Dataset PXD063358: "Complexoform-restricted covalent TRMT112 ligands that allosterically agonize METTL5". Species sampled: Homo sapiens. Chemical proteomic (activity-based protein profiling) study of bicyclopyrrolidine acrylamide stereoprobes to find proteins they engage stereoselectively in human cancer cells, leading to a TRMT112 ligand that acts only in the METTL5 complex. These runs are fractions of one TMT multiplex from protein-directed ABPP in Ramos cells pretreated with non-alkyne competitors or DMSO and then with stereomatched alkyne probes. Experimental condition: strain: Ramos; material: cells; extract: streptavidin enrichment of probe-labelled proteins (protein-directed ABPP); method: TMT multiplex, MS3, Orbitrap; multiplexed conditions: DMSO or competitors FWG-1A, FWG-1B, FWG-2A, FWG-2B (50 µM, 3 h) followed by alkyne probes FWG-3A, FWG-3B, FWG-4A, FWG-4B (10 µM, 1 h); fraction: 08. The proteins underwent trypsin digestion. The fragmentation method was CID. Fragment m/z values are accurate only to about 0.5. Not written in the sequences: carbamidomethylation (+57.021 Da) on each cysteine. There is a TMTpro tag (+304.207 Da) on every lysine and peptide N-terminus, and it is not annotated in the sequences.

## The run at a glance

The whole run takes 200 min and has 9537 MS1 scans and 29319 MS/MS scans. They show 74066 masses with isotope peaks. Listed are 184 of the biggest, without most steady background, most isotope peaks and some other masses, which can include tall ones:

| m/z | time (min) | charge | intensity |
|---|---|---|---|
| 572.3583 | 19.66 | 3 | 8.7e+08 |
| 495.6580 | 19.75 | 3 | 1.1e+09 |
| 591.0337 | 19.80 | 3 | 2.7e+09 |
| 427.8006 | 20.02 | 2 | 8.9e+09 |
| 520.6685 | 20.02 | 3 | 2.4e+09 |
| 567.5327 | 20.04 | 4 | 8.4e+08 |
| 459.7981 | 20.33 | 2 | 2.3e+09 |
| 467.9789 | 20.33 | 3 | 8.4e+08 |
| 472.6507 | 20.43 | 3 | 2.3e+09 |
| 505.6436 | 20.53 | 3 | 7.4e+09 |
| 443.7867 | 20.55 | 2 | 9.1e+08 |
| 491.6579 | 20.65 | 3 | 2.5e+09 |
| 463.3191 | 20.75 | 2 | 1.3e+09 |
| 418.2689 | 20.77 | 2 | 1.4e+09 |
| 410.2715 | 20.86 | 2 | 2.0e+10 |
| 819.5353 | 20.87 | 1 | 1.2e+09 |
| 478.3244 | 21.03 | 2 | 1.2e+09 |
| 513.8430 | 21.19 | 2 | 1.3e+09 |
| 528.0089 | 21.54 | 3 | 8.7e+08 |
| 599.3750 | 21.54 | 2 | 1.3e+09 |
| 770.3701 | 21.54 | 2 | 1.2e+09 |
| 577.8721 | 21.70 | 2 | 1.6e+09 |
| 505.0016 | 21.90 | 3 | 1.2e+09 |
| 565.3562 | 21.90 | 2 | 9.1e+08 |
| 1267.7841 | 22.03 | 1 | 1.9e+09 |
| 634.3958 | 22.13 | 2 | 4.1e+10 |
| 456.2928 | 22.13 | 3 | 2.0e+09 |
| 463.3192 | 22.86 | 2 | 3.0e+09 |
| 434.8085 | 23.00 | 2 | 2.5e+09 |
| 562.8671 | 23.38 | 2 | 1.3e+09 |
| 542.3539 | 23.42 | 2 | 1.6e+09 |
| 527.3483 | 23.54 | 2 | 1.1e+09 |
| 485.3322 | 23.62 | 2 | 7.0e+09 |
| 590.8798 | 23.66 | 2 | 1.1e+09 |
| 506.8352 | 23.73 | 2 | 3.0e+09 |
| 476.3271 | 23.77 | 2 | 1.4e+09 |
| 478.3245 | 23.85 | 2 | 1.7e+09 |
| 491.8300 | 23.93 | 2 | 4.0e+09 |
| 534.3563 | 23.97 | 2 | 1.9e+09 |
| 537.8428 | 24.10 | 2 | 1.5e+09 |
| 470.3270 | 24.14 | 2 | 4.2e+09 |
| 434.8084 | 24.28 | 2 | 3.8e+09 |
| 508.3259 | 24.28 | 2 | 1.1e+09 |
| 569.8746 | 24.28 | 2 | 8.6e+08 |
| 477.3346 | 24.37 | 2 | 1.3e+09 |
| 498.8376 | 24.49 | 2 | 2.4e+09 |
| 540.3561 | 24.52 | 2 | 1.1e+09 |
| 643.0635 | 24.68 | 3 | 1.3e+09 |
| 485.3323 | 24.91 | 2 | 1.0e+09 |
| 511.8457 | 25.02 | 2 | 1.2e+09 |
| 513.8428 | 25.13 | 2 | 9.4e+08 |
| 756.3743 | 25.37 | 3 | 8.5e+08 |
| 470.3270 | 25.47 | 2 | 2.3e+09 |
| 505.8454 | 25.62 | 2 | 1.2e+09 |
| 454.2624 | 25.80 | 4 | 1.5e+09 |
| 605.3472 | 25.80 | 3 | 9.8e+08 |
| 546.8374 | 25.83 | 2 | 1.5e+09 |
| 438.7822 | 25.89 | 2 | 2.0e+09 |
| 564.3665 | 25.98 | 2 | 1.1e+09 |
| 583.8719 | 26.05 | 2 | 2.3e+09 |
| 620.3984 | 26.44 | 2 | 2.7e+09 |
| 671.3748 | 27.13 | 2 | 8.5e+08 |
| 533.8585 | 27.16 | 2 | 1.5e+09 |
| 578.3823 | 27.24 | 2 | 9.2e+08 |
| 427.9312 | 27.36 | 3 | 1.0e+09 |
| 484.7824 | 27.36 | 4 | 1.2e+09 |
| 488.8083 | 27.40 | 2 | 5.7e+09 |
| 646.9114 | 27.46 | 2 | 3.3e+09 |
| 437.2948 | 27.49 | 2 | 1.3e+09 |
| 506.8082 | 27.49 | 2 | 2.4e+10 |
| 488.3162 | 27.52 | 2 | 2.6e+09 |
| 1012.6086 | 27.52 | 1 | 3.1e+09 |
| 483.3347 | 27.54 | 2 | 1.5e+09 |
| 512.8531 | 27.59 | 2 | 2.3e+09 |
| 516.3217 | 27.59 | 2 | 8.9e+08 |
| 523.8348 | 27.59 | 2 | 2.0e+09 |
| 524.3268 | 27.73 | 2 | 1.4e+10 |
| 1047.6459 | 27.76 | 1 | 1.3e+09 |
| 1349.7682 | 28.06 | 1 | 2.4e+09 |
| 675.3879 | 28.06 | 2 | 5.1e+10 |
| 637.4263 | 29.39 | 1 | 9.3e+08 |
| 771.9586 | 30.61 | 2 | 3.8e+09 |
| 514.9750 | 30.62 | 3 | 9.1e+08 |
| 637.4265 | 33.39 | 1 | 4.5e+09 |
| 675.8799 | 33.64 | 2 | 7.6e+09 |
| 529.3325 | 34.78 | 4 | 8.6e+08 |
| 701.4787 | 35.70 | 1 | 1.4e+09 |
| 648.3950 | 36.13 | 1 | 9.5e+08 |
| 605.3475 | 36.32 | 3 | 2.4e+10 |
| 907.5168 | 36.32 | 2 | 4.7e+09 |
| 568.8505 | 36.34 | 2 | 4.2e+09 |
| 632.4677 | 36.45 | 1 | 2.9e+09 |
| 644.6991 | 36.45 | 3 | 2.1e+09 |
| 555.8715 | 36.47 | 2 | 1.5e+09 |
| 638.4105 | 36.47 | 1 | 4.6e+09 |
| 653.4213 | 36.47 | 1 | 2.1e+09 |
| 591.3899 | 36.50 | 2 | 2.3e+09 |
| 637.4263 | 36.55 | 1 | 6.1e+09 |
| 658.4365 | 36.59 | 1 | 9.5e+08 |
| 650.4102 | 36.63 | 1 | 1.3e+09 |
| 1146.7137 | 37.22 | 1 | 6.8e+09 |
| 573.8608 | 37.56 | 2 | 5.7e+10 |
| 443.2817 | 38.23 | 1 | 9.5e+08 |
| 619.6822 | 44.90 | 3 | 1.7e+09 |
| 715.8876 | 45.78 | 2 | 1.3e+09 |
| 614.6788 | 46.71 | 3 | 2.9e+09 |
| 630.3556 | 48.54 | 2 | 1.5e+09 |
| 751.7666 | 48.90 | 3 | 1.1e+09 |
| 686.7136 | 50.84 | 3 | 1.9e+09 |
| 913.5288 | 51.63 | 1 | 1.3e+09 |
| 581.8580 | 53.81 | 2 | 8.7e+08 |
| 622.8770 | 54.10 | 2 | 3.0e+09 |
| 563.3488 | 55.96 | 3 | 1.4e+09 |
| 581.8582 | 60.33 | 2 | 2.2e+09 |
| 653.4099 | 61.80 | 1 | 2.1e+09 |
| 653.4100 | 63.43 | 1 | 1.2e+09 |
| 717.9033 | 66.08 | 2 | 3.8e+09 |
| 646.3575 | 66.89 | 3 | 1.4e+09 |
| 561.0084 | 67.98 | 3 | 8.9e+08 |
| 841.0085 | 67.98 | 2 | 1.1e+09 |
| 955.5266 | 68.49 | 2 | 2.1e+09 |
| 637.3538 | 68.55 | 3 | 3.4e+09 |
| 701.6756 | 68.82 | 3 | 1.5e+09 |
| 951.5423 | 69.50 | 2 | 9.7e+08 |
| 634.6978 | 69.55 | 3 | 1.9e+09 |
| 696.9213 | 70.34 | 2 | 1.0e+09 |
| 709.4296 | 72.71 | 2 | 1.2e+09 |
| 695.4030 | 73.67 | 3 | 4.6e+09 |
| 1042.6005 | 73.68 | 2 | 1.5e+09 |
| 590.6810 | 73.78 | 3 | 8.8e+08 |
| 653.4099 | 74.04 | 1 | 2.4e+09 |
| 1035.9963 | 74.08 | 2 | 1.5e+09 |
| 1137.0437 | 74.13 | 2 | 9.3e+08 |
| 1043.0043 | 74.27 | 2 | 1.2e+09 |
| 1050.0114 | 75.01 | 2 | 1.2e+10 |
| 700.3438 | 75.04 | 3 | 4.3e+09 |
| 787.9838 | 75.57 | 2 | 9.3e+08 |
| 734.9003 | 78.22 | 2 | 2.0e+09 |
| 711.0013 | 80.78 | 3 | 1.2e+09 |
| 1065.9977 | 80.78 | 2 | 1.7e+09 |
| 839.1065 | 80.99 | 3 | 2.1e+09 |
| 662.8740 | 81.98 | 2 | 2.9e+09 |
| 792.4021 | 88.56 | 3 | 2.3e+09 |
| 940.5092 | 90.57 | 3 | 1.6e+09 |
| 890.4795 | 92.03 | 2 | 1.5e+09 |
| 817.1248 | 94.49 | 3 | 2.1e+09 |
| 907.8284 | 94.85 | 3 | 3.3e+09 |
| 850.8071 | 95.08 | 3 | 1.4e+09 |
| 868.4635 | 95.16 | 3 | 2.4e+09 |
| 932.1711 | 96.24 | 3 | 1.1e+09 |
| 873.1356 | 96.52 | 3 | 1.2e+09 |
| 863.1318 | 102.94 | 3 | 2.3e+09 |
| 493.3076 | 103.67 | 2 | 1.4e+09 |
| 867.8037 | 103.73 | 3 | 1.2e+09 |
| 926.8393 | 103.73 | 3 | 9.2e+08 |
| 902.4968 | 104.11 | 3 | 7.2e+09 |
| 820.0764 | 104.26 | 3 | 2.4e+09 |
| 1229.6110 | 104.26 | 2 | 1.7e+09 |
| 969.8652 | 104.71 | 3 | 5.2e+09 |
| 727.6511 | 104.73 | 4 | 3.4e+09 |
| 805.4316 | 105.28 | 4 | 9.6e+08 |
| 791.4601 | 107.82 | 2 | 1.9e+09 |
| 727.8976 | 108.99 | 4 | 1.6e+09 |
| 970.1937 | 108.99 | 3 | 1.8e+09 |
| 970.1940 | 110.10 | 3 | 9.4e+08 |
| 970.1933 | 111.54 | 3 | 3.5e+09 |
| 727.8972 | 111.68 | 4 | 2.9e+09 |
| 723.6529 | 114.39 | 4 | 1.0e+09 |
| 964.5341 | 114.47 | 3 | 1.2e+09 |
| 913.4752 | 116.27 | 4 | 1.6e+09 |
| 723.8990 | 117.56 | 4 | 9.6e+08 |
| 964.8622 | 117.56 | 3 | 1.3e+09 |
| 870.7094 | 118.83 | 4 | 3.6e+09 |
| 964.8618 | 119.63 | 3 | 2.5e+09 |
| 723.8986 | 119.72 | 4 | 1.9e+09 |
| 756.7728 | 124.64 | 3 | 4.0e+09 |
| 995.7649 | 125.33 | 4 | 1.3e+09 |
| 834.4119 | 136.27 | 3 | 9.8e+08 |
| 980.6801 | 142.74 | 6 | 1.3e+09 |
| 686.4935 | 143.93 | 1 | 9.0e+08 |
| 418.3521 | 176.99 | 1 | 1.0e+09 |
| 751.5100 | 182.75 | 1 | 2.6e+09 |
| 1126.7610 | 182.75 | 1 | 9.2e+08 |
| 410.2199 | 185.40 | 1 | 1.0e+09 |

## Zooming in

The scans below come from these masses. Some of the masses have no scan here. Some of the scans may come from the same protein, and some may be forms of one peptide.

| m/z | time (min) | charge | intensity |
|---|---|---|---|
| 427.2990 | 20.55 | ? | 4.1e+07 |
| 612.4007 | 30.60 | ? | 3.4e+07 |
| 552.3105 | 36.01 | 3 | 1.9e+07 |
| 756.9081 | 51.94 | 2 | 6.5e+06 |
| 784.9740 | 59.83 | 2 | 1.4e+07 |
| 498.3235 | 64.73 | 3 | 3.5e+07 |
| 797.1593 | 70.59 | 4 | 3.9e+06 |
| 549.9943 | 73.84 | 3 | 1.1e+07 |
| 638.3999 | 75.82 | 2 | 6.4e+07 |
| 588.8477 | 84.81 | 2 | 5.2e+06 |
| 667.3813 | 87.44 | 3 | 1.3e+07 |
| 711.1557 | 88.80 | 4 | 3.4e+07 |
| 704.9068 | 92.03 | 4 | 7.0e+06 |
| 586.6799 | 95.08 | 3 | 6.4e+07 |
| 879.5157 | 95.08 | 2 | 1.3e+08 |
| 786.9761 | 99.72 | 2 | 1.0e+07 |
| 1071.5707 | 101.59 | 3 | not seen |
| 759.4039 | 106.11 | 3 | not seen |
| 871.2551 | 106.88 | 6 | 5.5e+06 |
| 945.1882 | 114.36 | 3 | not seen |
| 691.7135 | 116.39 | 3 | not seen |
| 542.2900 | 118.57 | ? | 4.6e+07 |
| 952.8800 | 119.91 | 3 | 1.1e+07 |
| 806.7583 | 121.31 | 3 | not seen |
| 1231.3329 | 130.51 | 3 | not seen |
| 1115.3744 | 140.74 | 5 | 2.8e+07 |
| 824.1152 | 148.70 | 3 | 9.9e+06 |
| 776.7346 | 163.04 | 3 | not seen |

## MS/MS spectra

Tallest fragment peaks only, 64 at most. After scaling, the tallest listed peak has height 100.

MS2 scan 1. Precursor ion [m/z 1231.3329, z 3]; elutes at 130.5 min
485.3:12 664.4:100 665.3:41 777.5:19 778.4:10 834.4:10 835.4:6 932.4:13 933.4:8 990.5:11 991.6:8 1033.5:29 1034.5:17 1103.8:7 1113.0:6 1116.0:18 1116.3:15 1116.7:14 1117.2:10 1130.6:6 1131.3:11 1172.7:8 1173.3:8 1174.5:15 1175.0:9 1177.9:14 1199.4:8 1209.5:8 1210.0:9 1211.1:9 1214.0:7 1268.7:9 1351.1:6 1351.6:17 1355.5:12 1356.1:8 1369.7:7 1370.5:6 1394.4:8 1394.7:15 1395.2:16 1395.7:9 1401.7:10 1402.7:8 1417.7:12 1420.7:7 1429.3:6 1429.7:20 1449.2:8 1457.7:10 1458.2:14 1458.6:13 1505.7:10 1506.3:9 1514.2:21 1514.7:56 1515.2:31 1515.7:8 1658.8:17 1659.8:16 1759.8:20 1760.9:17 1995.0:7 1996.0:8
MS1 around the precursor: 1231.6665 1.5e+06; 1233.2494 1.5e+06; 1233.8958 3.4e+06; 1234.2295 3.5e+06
Call: LEDQAATPTGLGSLTPSAAGSTASLVGVGLPPPTPR with an M+1 precursor
How sure: 90%
From: KN motif and ankyrin repeat domain-containing protein 2 (KANK2, Q63ZY3)
Peak assignments: 664.4 y6, 777.5 y7, 834.4 y8, 990.5 y10, 1515.2 y33²⁺, 932.4 b6, 1033.5 b7, 1130.6 b8, 1401.7 b11, 1458.6 b12, 1658.8 b14, 1759.8 b15, 1116.0 b21²⁺, 1351.6 b26²⁺, 1429.7 b28²⁺, 1458.2 b29²⁺, 1514.7 b30²⁺, 665.3 y6 M+1, 778.4 y7 M+1, 835.4 y8 M+1, 933.4 b6 M+1, 991.6 y10 M+1, 1034.5 b7 M+1, 1402.7 b11 M+1, 1659.8 b14 M+1, 1760.9 b15 M+1

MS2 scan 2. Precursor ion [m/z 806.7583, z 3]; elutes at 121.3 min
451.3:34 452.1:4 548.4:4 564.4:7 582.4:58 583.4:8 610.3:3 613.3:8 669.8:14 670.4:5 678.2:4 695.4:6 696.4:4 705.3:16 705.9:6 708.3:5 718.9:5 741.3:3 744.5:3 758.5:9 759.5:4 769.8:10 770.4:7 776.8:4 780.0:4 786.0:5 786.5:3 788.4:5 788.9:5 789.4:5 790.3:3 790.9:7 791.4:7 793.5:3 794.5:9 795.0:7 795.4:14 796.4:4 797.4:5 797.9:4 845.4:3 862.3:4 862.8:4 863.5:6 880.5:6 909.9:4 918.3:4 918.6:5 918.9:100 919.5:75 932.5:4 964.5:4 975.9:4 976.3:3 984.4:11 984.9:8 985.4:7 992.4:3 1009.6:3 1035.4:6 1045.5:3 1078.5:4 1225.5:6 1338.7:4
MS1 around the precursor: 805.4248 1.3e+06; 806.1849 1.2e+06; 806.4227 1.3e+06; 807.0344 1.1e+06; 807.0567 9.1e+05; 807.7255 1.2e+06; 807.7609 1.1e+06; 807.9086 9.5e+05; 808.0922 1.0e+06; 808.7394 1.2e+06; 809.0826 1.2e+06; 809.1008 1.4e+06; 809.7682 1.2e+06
Call: QGSMSPDAFLAEANLMK
How sure: 99%
From: Tyrosine-protein kinase Lck (LCK, P06239)
Peak assignments: 451.3 y1, 582.4 y2, 695.4 y3, 880.5 y5, 1009.6 y6, 708.3 b4, 795.4 b5, 1078.5 b8, 1225.5 b9, 613.3 b9²⁺, 1338.7 b10, 669.8 b10²⁺, 705.3 b11²⁺, 769.8 b12²⁺, 918.9 b15²⁺, 564.4 y2-H2O, 791.4 y4-H2O, 863.5 y5-NH3, 984.4 b16²⁺ or y16-H2O²⁺, 452.1 y1 M+1, 583.4 y2 M+1

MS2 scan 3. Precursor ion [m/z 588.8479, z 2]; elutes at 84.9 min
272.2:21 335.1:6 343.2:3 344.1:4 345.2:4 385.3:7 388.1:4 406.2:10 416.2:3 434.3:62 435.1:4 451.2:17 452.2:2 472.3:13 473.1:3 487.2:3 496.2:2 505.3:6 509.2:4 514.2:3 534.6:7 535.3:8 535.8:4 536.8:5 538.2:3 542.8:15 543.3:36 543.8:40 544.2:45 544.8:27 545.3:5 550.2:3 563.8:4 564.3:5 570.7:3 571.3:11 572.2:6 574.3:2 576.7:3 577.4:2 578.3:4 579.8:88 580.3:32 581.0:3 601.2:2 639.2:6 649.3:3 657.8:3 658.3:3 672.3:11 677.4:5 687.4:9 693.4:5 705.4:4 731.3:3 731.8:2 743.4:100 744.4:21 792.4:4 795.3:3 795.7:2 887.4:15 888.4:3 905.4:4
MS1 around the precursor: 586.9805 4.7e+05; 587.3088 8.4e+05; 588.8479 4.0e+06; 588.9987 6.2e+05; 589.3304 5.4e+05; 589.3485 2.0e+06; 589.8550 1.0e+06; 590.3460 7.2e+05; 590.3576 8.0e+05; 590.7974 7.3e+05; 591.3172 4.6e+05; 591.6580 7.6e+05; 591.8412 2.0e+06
Call: none found

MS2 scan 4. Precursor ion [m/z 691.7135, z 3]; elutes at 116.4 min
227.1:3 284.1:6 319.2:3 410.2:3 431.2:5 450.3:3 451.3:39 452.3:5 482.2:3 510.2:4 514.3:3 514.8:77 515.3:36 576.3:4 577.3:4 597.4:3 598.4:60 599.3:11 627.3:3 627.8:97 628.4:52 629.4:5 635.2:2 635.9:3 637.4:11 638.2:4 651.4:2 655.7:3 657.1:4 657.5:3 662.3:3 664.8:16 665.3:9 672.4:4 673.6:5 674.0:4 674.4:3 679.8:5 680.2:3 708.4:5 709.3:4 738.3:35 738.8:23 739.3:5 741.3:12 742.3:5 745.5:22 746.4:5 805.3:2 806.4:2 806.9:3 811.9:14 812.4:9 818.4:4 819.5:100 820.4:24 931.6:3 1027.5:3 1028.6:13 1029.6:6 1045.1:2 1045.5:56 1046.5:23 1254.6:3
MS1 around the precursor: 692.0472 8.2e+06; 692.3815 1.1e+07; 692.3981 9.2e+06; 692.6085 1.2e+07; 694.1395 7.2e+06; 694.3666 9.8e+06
Call: ANSLEPEPWFFK
How sure: 99%
From: Tyrosine-protein kinase Lck (LCK, P06239)
Peak assignments: 451.3 y1, 598.4 y2, 745.5 y3, 931.6 y4, 1028.6 y5, 1254.6 y7, 627.8 y7²⁺, 577.3 b3, 819.5 b5, 1045.5 b7, 664.8 b9²⁺, 738.3 b10²⁺, 811.9 b11²⁺, 672.4 b4-H2O, 514.8 y5²⁺ or b7-H2O²⁺, 452.3 y1 M+1, 599.3 y2 M+1, 746.4 y3 M+1, 820.4 b5 M+1, 1029.6 y5 M+1, 1046.5 b7 M+1

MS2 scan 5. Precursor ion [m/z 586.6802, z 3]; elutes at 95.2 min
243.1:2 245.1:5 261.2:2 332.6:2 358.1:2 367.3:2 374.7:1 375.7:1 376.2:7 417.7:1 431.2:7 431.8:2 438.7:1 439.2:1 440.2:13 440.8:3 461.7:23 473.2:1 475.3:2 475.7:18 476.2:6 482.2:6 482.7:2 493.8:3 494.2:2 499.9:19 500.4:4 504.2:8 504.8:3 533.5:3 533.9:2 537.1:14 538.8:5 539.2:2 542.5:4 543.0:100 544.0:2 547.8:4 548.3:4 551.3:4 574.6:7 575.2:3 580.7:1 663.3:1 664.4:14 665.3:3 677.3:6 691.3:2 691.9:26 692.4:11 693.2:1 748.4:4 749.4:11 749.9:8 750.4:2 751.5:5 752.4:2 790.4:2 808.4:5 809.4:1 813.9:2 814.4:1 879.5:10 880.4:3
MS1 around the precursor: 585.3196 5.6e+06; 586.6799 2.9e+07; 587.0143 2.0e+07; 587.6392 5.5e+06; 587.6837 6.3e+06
Call: FVLSQAKDEL
How sure: 99%
From: Thioredoxin domain-containing protein 5 (TXNDC5, Q8NBS9)
Peak assignments: 376.2 y3, 808.4 y4, 504.2 y6²⁺, 547.8 y7²⁺, 551.3 b2, 664.4 b3, 751.5 b4, 475.7 b6²⁺, 691.9 b7²⁺, 749.4 b8²⁺, 543.0 b9³⁺, 358.1 y3-H2O, 440.2 y5²⁺ or b5²⁺, 879.5 y5 or b5, 665.3 b3 M+1, 752.4 b4 M+1, 809.4 y4 M+1

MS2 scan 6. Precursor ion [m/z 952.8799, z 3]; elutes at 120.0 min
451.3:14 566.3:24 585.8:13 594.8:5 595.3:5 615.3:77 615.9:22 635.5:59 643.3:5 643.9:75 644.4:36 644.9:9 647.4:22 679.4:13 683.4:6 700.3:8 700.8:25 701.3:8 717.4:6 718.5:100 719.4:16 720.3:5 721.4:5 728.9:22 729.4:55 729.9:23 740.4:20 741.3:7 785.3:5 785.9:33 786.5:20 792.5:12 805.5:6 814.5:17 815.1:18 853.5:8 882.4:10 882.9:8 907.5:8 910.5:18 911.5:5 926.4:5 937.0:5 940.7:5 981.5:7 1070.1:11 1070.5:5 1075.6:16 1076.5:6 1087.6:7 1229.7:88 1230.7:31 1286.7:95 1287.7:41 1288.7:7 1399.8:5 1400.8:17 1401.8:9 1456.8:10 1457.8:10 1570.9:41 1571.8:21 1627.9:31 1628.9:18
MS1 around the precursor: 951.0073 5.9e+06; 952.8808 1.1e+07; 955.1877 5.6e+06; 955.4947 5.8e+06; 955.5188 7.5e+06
Call: TQIAPGSQTVLGIGPGPADLIDK
How sure: 99%
From: Peptidyl-tRNA hydrolase 2, mitochondrial (PTRH2, Q9Y3E5)
Peak assignments: 451.3 y1, 566.3 y2, 679.4 y3, 792.5 y4, 907.5 y5, 1075.6 y7, 1229.7 y9, 615.3 y9²⁺, 1286.7 y10, 643.9 y10²⁺, 1399.8 y11, 1456.8 y12, 728.9 y12²⁺, 785.3 y13²⁺, 1070.1 y19²⁺, 647.4 b3, 718.5 b4, 1087.6 b8, 594.8 b9²⁺, 1400.8 b11, 1457.8 b12, 729.9 b12²⁺, 1570.9 b13, 1627.9 b14, 814.5 b14²⁺, 805.5 b14-H2O²⁺, 882.4 b16-H2O²⁺, 700.8 b11²⁺ or y11²⁺, 719.4 b4 M+1, 1076.5 y7 M+1, 1230.7 y9 M+1, 1401.8 b11 M+1, 1571.8 b13 M+1, 1628.9 b14 M+1

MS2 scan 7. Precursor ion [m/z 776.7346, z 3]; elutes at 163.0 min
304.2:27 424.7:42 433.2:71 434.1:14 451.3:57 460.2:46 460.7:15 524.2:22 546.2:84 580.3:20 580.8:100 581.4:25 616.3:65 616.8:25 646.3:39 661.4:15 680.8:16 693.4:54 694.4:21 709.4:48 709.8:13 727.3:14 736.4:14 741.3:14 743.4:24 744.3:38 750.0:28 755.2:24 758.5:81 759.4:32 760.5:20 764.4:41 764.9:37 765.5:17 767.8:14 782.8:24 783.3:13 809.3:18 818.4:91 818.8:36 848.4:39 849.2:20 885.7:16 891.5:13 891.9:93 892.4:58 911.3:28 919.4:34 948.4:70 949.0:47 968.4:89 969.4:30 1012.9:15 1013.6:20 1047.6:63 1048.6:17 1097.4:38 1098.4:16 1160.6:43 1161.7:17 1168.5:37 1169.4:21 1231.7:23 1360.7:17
Call: LLDMAAQIAEGM(+15.99)AFIEER
How sure: 99%
From: Tyrosine-protein kinase Lck (LCK, P06239)
Peak assignments: 304.2 y2, 433.2 y3, 546.2 y4, 693.4 y5, 764.4 y6, 911.3 y7, 968.4 y8, 1097.4 y9, 1168.5 y10, 741.3 y13²⁺, 646.3 b3, 848.4 b5, 919.4 b6, 1047.6 b7, 524.2 b7²⁺, 1160.6 b8, 1231.7 b9, 616.3 b9²⁺, 1360.7 b10, 680.8 b10²⁺, 709.4 b11²⁺, 782.8 b12²⁺, 818.4 b13²⁺, 891.9 b14²⁺, 948.4 b15²⁺, 1012.9 b16²⁺, 891.5 a6, 434.1 y3 M+1, 694.4 y5 M+1, 849.2 b5 M+1, 969.4 y8 M+1, 1048.6 b7 M+1, 1098.4 y9 M+1, 1161.7 b8 M+1, 1169.4 y10 M+1

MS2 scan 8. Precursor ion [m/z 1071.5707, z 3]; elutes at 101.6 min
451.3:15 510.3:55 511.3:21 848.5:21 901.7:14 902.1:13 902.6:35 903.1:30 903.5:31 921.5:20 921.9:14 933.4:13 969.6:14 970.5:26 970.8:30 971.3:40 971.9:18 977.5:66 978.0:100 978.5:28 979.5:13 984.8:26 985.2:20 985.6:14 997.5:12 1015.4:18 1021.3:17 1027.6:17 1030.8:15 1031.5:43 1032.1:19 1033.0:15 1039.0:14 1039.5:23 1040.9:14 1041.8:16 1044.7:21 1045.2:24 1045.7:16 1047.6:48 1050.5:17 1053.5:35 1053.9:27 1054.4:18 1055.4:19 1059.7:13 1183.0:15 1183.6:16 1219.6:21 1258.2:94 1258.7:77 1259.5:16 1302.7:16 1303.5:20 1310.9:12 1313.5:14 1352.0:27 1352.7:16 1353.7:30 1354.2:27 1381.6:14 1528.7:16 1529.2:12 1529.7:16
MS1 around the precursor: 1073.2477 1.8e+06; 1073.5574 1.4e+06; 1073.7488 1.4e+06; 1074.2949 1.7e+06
Call: none found

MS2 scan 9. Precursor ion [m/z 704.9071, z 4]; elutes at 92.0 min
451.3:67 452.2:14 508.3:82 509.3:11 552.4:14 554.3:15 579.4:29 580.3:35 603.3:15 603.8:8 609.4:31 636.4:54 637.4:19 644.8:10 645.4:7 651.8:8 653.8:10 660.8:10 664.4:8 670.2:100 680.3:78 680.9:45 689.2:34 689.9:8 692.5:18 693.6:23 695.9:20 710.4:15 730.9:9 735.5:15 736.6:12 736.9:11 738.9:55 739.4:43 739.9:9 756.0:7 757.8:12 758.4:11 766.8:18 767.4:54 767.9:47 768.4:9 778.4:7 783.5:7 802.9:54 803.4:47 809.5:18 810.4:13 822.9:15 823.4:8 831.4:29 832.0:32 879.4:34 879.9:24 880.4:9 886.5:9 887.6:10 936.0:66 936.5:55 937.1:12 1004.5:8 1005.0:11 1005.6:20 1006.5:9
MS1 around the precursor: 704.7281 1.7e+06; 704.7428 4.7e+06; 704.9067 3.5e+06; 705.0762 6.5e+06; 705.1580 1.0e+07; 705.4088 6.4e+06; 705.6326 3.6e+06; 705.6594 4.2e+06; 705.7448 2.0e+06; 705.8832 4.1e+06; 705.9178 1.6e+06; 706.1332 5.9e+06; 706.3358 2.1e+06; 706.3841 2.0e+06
Call: SGLQVEDLDRLNIIHVTGTK
How sure: 90%
From: Folylpolyglutamate synthase, mitochondrial (FPGS, Q05932)
Peak assignments: 451.3 y1, 552.4 y2, 609.4 y3, 710.4 y4, 809.5 y5, 778.4 y11²⁺, 822.9 b12²⁺, 879.4 b13²⁺, 936.0 b14²⁺, 1004.5 b15²⁺, 670.2 b15³⁺, 756.0 b18³⁺, 452.2 y1 M+1

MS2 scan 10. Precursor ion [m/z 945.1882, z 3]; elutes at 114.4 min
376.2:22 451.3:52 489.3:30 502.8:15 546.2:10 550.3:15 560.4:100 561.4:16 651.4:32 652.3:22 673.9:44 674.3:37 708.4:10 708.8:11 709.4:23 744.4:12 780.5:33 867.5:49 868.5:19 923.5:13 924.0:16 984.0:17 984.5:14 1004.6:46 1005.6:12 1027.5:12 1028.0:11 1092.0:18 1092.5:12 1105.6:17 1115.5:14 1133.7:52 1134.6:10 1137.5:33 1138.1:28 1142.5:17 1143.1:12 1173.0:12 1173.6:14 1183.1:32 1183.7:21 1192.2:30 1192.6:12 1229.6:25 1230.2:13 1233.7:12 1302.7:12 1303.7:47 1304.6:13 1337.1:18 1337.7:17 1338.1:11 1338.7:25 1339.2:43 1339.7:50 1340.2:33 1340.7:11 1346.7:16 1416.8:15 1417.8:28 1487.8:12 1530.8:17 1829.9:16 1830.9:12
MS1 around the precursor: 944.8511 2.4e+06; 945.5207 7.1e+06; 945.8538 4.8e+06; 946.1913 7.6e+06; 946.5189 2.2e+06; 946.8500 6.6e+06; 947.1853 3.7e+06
Call: ALAPTW(+31.99)EQLALGLEHSETVK
How sure: 85%
From: Thioredoxin domain-containing protein 5 (TXNDC5, Q8NBS9)
Peak assignments: 451.3 y1, 550.3 y2, 651.4 y3, 780.5 y4, 867.5 y5, 1004.6 y6, 502.8 y6²⁺, 1133.7 y7, 1303.7 y9, 1416.8 y10, 708.8 y10²⁺, 1487.8 y11, 744.4 y11²⁺, 1137.5 y17²⁺, 1173.6 y18²⁺, 1230.2 y19²⁺, 376.2 b1, 489.3 b2, 560.4 b3, 1105.6 b7, 1233.7 b8, 1346.7 b9, 673.9 b9²⁺, 1417.8 b10, 1530.8 b11, 1829.9 b14, 984.0 b15²⁺, 1027.5 b16²⁺, 1092.0 b17²⁺, 1142.5 b18²⁺, 1192.2 b19²⁺, 1115.5 y7-H2O, 1183.1 b19-H2O²⁺, 561.4 b3 M+1, 868.5 y5 M+1, 1005.6 y6 M+1, 1134.6 y7 M+1, 1304.6 y9 M+1, 1830.9 b14 M+1

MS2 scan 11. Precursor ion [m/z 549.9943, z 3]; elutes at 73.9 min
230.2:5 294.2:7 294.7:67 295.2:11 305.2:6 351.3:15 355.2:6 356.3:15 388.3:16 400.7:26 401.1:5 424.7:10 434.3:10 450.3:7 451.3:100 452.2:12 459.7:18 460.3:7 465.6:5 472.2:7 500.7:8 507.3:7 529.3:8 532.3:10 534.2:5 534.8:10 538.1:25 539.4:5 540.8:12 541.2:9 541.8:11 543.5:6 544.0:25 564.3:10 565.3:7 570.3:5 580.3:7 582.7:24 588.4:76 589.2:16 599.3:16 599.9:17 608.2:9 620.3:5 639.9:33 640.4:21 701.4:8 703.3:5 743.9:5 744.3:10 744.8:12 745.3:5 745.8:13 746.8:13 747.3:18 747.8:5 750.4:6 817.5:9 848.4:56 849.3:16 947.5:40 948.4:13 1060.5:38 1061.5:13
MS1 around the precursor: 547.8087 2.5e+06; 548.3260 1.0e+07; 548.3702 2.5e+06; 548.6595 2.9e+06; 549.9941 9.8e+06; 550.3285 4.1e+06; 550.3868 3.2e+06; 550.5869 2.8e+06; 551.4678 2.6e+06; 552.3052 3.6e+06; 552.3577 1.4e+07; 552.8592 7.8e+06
Call: EWIDVIHK
How sure: 99%
From: Tyrosyl-DNA phosphodiesterase 1 (TDP1, Q9NUW8)
Peak assignments: 451.3 y1, 588.4 y2, 294.7 y2²⁺, 701.4 y3, 351.3 y3²⁺, 400.7 y4²⁺, 608.2 y7²⁺, 434.3 b1, 620.3 b2, 848.4 b4, 424.7 b4²⁺, 947.5 b5, 1060.5 b6, 570.3 y2-H2O, 544.0 p-H2O³⁺, 452.2 y1 M+1, 589.2 y2 M+1, 849.3 b4 M+1, 948.4 b5 M+1, 1061.5 b6 M+1

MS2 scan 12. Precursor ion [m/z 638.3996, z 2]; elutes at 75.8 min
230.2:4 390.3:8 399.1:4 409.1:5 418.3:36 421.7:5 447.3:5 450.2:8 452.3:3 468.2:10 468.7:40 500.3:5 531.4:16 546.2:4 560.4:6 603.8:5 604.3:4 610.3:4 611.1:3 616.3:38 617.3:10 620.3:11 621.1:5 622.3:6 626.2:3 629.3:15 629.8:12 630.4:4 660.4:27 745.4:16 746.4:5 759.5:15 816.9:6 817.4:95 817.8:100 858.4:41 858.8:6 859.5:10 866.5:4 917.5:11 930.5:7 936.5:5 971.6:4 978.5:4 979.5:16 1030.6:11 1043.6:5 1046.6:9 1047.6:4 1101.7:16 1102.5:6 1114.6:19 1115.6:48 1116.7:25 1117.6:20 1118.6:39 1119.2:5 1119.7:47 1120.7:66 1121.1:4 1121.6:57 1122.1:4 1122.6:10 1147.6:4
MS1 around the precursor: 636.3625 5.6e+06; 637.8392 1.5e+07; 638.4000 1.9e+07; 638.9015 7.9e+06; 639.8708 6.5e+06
Call: LIEVTGLAR
How sure: 99%
From: Zinc fingers and homeoboxes protein 2 (ZHX2, Q9Y6X8)
Peak assignments: 616.3 y6, 745.4 y7, 858.4 y8, 418.3 b1, 531.4 b2, 660.4 b3, 759.5 b4, 917.5 b6, 1030.6 b7, 1101.7 b8, 500.3 y5-NH3, 390.3 a1, 629.3 p-H2O²⁺, 617.3 y6 M+1, 746.4 y7 M+1, 1102.5 b8 M+1

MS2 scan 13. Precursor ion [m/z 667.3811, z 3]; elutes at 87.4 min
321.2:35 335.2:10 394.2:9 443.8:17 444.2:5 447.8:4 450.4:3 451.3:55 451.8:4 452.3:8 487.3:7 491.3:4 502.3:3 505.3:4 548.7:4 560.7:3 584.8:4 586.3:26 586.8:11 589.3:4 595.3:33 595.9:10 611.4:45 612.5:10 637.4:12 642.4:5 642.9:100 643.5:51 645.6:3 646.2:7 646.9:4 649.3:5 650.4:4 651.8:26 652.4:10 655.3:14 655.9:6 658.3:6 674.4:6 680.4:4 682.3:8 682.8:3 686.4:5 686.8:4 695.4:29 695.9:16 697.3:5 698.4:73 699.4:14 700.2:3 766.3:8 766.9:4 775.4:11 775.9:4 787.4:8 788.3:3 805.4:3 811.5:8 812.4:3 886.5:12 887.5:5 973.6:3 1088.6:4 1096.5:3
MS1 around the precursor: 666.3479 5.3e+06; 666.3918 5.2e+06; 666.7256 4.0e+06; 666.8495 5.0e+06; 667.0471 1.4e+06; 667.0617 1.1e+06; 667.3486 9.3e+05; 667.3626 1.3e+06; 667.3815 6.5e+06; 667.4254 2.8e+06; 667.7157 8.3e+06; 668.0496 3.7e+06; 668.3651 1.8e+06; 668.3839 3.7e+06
Call: AANILVSDTLSCK
How sure: 99%
From: Tyrosine-protein kinase Lck (LCK, P06239)
Peak assignments: 451.3 y1, 611.4 y2, 698.4 y3, 811.5 y4, 674.4 b4, 787.4 b5, 394.2 b5²⁺, 886.5 b6, 443.8 b6²⁺, 973.6 b7, 487.3 b7²⁺, 1088.6 b8, 595.3 b9²⁺, 651.8 b10²⁺, 695.4 b11²⁺, 775.4 b12²⁺, 680.4 y3-H2O, 1096.5 y7-H2O, 586.3 b9-H2O²⁺, 642.9 b10-H2O²⁺, 655.3 y9-NH3²⁺ or y9-H2O²⁺, 612.5 y2 M+1, 699.4 y3 M+1, 788.3 b5 M+1, 812.4 y4 M+1, 887.5 b6 M+1

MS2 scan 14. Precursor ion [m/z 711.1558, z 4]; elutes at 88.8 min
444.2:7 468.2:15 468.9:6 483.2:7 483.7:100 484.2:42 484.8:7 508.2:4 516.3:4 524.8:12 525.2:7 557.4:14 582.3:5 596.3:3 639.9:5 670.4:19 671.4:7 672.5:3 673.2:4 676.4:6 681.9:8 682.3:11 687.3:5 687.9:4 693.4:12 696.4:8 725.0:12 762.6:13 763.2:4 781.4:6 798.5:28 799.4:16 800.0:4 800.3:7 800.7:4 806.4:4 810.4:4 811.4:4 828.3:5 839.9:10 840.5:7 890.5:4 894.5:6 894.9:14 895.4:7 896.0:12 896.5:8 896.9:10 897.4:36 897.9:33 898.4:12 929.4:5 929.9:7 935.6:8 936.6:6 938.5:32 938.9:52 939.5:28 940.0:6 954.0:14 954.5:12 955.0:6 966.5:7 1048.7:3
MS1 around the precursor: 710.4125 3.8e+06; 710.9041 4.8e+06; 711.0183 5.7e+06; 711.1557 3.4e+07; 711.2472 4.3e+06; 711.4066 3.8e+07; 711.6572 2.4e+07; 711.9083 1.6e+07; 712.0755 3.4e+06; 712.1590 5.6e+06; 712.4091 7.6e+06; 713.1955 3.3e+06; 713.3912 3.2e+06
Call: KNDPQSITADDLHQLLVVAR
How sure: 99%
From: Mini-chromosome maintenance complex-binding protein (MCMBP, Q9BTE3)
Peak assignments: 444.2 y4, 557.4 y5, 670.4 y6, 798.5 y7, 935.6 y8, 468.2 y8²⁺, 1048.7 y9, 524.8 y9²⁺, 582.3 y10²⁺, 938.9 y17²⁺, 966.5 b3, 483.7 b3²⁺, 839.9 b10²⁺, 897.4 b11²⁺, 954.0 b12²⁺, 682.3 b13³⁺, 725.0 b14³⁺, 762.6 b15³⁺, 671.4 y6 M+1, 799.4 y7 M+1, 936.6 y8 M+1

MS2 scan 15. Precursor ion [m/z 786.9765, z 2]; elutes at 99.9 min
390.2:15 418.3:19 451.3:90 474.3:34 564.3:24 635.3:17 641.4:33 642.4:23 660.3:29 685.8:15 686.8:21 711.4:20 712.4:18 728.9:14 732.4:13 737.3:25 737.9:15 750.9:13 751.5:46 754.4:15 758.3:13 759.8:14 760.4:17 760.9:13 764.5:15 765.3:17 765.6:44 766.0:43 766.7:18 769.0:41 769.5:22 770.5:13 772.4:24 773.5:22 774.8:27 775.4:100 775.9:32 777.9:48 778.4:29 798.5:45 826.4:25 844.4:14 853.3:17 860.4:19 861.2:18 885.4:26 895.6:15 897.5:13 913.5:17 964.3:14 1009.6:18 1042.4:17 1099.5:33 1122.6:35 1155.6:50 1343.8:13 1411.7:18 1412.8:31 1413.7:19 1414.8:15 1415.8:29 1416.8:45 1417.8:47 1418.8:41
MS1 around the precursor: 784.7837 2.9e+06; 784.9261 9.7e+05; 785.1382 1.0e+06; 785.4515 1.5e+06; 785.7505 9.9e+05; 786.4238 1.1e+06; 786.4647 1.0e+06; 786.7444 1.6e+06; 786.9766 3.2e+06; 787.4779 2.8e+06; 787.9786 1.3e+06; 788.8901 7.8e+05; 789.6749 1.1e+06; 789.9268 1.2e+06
Call: ILEDSFLK
How sure: 99%
From: Zinc fingers and homeoboxes protein 2 (ZHX2, Q9Y6X8)
Peak assignments: 451.3 y1, 564.3 y2, 711.4 y3, 798.5 y4, 913.5 y5, 1155.6 y7, 418.3 b1, 660.3 b3, 775.4 b4, 1009.6 b6, 1122.6 b7, 844.4 b5-H2O, 390.2 a1, 777.9 p-H2O²⁺

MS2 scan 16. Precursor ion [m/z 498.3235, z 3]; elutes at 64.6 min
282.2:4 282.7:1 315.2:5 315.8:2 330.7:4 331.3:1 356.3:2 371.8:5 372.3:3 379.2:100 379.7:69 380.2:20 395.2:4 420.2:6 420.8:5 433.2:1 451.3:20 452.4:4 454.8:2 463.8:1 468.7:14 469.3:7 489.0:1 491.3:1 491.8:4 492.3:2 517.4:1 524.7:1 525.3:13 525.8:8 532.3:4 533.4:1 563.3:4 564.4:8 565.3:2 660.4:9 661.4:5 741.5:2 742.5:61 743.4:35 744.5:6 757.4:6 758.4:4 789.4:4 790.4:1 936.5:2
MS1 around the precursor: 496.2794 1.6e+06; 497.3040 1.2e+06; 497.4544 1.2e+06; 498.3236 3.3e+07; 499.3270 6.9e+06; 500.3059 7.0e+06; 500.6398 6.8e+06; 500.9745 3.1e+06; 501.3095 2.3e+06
Call: DLPLVSIK
How sure: 90%
From: Centrosomal protein of 78 kDa (CEP78, Q5JTW2)
Peak assignments: 451.3 y1, 564.4 y2, 420.2 b1, 372.3 b4²⁺, 452.4 y1 M+1, 565.3 y2 M+1

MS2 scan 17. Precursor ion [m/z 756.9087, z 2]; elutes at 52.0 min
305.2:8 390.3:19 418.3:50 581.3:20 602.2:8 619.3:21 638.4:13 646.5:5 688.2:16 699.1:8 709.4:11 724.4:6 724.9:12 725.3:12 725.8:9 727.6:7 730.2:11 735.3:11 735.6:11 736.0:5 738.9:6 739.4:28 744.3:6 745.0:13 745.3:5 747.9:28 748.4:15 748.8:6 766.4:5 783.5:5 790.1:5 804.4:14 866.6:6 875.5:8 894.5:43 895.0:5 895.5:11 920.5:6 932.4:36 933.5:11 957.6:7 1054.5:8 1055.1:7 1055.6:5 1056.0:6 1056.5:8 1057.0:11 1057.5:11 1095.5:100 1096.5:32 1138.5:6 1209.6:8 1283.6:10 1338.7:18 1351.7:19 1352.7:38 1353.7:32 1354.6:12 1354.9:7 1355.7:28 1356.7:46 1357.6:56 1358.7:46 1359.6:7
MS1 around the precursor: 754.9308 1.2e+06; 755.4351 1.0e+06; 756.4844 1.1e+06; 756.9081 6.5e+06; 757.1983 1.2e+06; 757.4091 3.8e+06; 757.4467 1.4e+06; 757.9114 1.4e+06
Call: IYGAGQPFAER
How sure: 99%
From: DNA polymerase subunit gamma-1 (POLG, P54098)
Peak assignments: 619.3 y5, 804.4 y7, 875.5 y8, 932.4 y9, 1095.5 y10, 418.3 b1, 581.3 b2, 638.4 b3, 709.4 b4, 766.4 b5, 894.5 b6, 1138.5 b8, 1209.6 b9, 1338.7 b10, 602.2 y5-NH3, 390.3 a1, 866.6 a6, 747.9 p-H2O²⁺, 933.5 y9 M+1, 1096.5 y10 M+1

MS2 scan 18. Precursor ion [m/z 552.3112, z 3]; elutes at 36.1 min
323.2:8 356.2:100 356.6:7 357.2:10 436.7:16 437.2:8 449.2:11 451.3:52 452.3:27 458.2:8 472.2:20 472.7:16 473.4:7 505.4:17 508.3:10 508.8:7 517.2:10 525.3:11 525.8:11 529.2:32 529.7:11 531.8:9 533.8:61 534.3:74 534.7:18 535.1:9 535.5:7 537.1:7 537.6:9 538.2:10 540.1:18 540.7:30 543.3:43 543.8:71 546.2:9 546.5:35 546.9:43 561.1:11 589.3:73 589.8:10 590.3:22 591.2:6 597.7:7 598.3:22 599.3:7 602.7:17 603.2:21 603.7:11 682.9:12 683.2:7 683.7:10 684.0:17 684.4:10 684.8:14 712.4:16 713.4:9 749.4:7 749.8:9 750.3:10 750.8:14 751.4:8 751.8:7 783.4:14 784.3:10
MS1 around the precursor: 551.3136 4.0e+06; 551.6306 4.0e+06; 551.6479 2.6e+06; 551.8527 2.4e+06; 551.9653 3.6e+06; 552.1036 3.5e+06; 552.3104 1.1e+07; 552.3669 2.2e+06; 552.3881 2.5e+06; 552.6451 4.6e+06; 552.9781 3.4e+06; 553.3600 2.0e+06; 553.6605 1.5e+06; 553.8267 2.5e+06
Call: FHPGEANFK
How sure: 99%
From: Zinc fingers and homeoboxes protein 2 (ZHX2, Q9Y6X8)
Peak assignments: 451.3 y1, 598.3 y2, 712.4 y3, 356.6 y3²⁺, 783.4 y4, 534.3 y7²⁺, 589.3 b2, 436.7 b5²⁺, 472.2 b6²⁺, 529.2 b7²⁺, 602.7 b8²⁺ or y8²⁺, 546.5 p-H2O³⁺, 599.3 y2 M+1, 713.4 y3 M+1

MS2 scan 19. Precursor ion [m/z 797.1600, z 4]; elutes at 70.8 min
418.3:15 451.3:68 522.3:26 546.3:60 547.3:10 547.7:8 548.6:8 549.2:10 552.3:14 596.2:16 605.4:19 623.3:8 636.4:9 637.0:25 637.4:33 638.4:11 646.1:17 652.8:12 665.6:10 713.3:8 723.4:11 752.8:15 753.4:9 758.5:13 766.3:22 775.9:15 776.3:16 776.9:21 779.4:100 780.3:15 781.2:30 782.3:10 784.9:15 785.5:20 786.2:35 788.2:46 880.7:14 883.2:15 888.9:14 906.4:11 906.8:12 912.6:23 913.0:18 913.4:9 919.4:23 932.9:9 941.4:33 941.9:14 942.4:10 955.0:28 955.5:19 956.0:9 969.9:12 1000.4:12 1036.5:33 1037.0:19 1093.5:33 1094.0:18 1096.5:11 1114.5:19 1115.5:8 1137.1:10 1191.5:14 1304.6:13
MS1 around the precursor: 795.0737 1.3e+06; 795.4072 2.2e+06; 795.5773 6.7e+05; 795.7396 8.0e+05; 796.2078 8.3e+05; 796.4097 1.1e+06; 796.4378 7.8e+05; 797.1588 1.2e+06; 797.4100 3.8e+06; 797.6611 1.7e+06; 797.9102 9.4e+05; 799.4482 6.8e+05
Call: LQPTW(+31.99)NDLGDKYNSM(+15.99)EDAK
How sure: 65%
From: Thioredoxin domain-containing protein 5 (TXNDC5, Q8NBS9), if the peptide is right
Peak assignments: 451.3 y1, 522.3 y2, 637.4 y3, 766.3 y4, 1000.4 y6, 1114.5 y7, 913.0 y10²⁺, 941.4 y11²⁺, 418.3 b1, 546.3 b2, 1191.5 b7, 1304.6 b8, 955.0 b11²⁺, 1036.5 b12²⁺, 1093.5 b13²⁺, 1137.1 b14²⁺, 547.3 b2 M+1, 638.4 y3 M+1, 1115.5 y7 M+1

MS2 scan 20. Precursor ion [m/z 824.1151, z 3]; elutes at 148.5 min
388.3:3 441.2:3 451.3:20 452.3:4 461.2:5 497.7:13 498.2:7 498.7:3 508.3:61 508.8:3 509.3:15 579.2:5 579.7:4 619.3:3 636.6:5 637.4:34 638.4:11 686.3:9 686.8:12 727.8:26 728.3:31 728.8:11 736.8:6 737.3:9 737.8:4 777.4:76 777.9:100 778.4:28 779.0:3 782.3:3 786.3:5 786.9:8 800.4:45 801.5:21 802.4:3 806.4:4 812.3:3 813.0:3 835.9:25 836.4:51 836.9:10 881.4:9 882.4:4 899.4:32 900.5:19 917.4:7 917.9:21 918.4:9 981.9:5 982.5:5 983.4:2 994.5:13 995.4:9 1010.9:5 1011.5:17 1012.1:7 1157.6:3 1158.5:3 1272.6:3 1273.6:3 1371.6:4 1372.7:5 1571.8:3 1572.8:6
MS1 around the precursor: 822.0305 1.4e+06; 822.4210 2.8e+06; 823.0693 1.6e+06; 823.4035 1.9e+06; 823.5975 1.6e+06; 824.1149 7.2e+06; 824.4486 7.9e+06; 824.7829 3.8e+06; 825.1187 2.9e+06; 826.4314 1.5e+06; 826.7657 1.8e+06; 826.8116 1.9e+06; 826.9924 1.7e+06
Call: NYLDAIYDVTVVYEGK
How sure: 99%
From: 1-acyl-sn-glycerol-3-phosphate acyltransferase epsilon (AGPAT5, Q9NUQ2)
Peak assignments: 451.3 y1, 508.3 y2, 637.4 y3, 800.4 y4, 899.4 y5, 881.4 b5, 994.5 b6, 497.7 b6²⁺, 1157.6 b7, 1272.6 b8, 1371.6 b9, 686.8 b9²⁺, 737.3 b10²⁺, 1571.8 b11, 836.4 b12²⁺, 917.9 b13²⁺, 981.9 b14²⁺, 619.3 y3-H2O, 1572.8 y11-NH3, 727.8 b10-H2O²⁺, 777.9 b11-H2O²⁺, 452.3 y1 M+1, 638.4 y3 M+1, 801.5 y4 M+1, 900.5 y5 M+1, 995.4 b6 M+1, 1158.5 b7 M+1, 1273.6 b8 M+1

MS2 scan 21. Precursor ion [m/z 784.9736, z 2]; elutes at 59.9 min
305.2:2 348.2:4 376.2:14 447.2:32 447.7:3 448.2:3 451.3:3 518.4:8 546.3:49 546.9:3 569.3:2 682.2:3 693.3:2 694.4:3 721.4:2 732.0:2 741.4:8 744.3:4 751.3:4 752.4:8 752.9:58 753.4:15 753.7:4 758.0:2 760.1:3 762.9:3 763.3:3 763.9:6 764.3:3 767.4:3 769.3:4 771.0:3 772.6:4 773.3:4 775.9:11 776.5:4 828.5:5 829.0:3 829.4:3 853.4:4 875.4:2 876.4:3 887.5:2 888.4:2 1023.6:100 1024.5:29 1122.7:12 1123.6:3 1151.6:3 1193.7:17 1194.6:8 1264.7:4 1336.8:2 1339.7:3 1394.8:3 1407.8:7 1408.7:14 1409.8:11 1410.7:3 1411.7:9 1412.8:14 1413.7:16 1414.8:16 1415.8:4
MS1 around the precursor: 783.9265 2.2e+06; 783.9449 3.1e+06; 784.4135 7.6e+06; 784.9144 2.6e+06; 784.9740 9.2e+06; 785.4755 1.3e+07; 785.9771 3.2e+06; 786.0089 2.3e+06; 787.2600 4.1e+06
Call: AAVPGQPLALTAR
How sure: 90%
From: DNA polymerase subunit gamma-1 (POLG, P54098)
Peak assignments: 741.4 y7, 1023.6 y10, 1122.7 y11, 1193.7 y12, 376.2 b1, 447.2 b2, 546.3 b3, 828.5 b6, 1394.8 b12, 348.2 a1, 518.4 a3, 775.9 p-H2O²⁺, 1024.5 y10 M+1, 1123.6 y11 M+1, 1194.6 y12 M+1

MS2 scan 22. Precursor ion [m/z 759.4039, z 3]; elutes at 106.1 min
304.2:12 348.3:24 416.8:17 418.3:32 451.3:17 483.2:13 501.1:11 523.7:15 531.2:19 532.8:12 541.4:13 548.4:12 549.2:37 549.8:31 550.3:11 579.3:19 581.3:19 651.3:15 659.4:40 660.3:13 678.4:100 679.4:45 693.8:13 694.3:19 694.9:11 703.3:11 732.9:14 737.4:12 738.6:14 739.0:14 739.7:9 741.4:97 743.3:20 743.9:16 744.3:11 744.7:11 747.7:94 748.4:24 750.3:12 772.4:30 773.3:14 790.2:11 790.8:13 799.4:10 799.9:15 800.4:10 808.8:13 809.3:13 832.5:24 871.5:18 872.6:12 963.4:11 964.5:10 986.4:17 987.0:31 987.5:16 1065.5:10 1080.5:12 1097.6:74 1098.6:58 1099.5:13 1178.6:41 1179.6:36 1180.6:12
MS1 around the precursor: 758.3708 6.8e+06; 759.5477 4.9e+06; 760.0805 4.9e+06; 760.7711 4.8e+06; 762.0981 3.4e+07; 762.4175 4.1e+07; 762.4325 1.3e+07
Call: IPYPGMTN(+0.98)PEVIQNLER
How sure: 45%
Competing matches: IPYPGMTNPEVIQNLER with an M+1 precursor (40%)
From: Tyrosine-protein kinase Lck (LCK, P06239)
Peak assignments (best match): 304.2 y2, 531.2 y4, 659.4 y5, 772.4 y6, 871.5 y7, 1097.6 y9, 549.2 y9²⁺, 799.9 y14²⁺, 418.3 b1, 678.4 b3, 832.5 b5, 963.4 b6, 703.3 b10²⁺, 809.3 b12²⁺, 987.0 b15²⁺, 1080.5 y9-NH3, 581.3 b8-H2O²⁺, 694.3 b10-H2O²⁺, 743.9 b11-H2O²⁺, 679.4 b3 M+1, 773.3 y6 M+1, 872.6 y7 M+1, 1098.6 y9 M+1

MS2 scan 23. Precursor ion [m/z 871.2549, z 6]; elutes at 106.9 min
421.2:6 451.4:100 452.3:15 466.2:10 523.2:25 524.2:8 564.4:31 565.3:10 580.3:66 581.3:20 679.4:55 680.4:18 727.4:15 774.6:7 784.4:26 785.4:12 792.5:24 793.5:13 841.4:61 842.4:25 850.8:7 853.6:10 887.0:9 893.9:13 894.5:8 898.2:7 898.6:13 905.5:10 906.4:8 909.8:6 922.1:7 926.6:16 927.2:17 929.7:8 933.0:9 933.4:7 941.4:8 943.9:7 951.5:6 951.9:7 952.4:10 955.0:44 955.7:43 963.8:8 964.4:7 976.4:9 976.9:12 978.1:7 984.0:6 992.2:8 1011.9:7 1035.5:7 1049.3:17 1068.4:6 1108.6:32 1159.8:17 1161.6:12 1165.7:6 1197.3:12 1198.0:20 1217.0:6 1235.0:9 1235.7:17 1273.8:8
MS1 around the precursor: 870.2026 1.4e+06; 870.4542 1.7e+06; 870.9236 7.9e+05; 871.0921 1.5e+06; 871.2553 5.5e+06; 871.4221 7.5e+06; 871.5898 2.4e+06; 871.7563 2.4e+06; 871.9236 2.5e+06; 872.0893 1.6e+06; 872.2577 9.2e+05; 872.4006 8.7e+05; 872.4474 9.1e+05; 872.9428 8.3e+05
Call: not identified

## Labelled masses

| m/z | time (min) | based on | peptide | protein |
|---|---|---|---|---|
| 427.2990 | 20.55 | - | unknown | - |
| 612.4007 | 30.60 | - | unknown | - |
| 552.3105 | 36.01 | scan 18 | FHPGEANFK | ZHX2 |
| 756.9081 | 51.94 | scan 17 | IYGAGQPFAER | POLG |
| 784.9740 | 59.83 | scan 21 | AAVPGQPLALTAR | POLG |
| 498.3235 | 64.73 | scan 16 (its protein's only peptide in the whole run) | DLPLVSIK | CEP78 (rests on one peptide) |
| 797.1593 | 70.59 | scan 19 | LQPTW(+31.99)NDLGDKYNSM(+15.99)EDAK (uncertain) | TXNDC5, if the peptide is right |
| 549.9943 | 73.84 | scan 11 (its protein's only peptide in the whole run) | EWIDVIHK | TDP1 (rests on one peptide) |
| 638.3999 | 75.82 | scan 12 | LIEVTGLAR | ZHX2 |
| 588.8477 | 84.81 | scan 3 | unknown | - |
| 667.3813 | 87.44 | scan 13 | AANILVSDTLSCK | LCK |
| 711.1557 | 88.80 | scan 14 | KNDPQSITADDLHQLLVVAR | MCMBP |
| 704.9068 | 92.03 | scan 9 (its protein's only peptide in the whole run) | SGLQVEDLDRLNIIHVTGTK | FPGS (rests on one peptide) |
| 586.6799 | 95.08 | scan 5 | FVLSQAKDEL | TXNDC5 |
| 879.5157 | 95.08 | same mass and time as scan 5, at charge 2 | FVLSQAKDEL | TXNDC5 |
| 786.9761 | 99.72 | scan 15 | ILEDSFLK | ZHX2 |
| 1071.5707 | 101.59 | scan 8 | unknown | - |
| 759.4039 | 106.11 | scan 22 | IPYPGMTN(+0.98)PEVIQNLER (uncertain) | LCK |
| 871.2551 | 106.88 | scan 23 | unknown | - |
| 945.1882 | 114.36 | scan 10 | ALAPTW(+31.99)EQLALGLEHSETVK | TXNDC5 |
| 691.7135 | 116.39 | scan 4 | ANSLEPEPWFFK | LCK |
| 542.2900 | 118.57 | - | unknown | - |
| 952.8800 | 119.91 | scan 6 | TQIAPGSQTVLGIGPGPADLIDK | PTRH2 |
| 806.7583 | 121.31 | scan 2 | QGSMSPDAFLAEANLMK | LCK |
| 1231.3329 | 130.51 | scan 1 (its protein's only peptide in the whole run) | LEDQAATPTGLGSLTPSAAGSTASLVGVGLPPPTPR with an M+1 precursor | KANK2 (rests on one peptide) |
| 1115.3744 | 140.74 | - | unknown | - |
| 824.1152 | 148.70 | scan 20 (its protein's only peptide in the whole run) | NYLDAIYDVTVVYEGK | AGPAT5 (rests on one peptide) |
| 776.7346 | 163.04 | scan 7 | LLDMAAQIAEGM(+15.99)AFIEER | LCK |

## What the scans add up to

- Scans 2, 4, 7, 13 and 22: 5 peptides of Tyrosine-protein kinase Lck (LCK, P06239). These scans cover residues 119-130, 277-293, 341-358, 367-379 and 439-455 of its 509 residues.
- Scans 5 and 10: 2 peptides of Thioredoxin domain-containing protein 5 (TXNDC5, Q8NBS9). These scans cover residues 222-241 and 423-432 of its 432 residues. Scan 19 may belong here too.
- Scans 12, 15 and 18: 3 peptides of Zinc fingers and homeoboxes protein 2 (ZHX2, Q9Y6X8). These scans cover residues 132-140, 472-480 and 543-550 of its 837 residues.
- Scans 17 and 21: 2 peptides of DNA polymerase subunit gamma-1 (POLG, P54098). These scans cover residues 710-722 and 954-964 of its 1239 residues.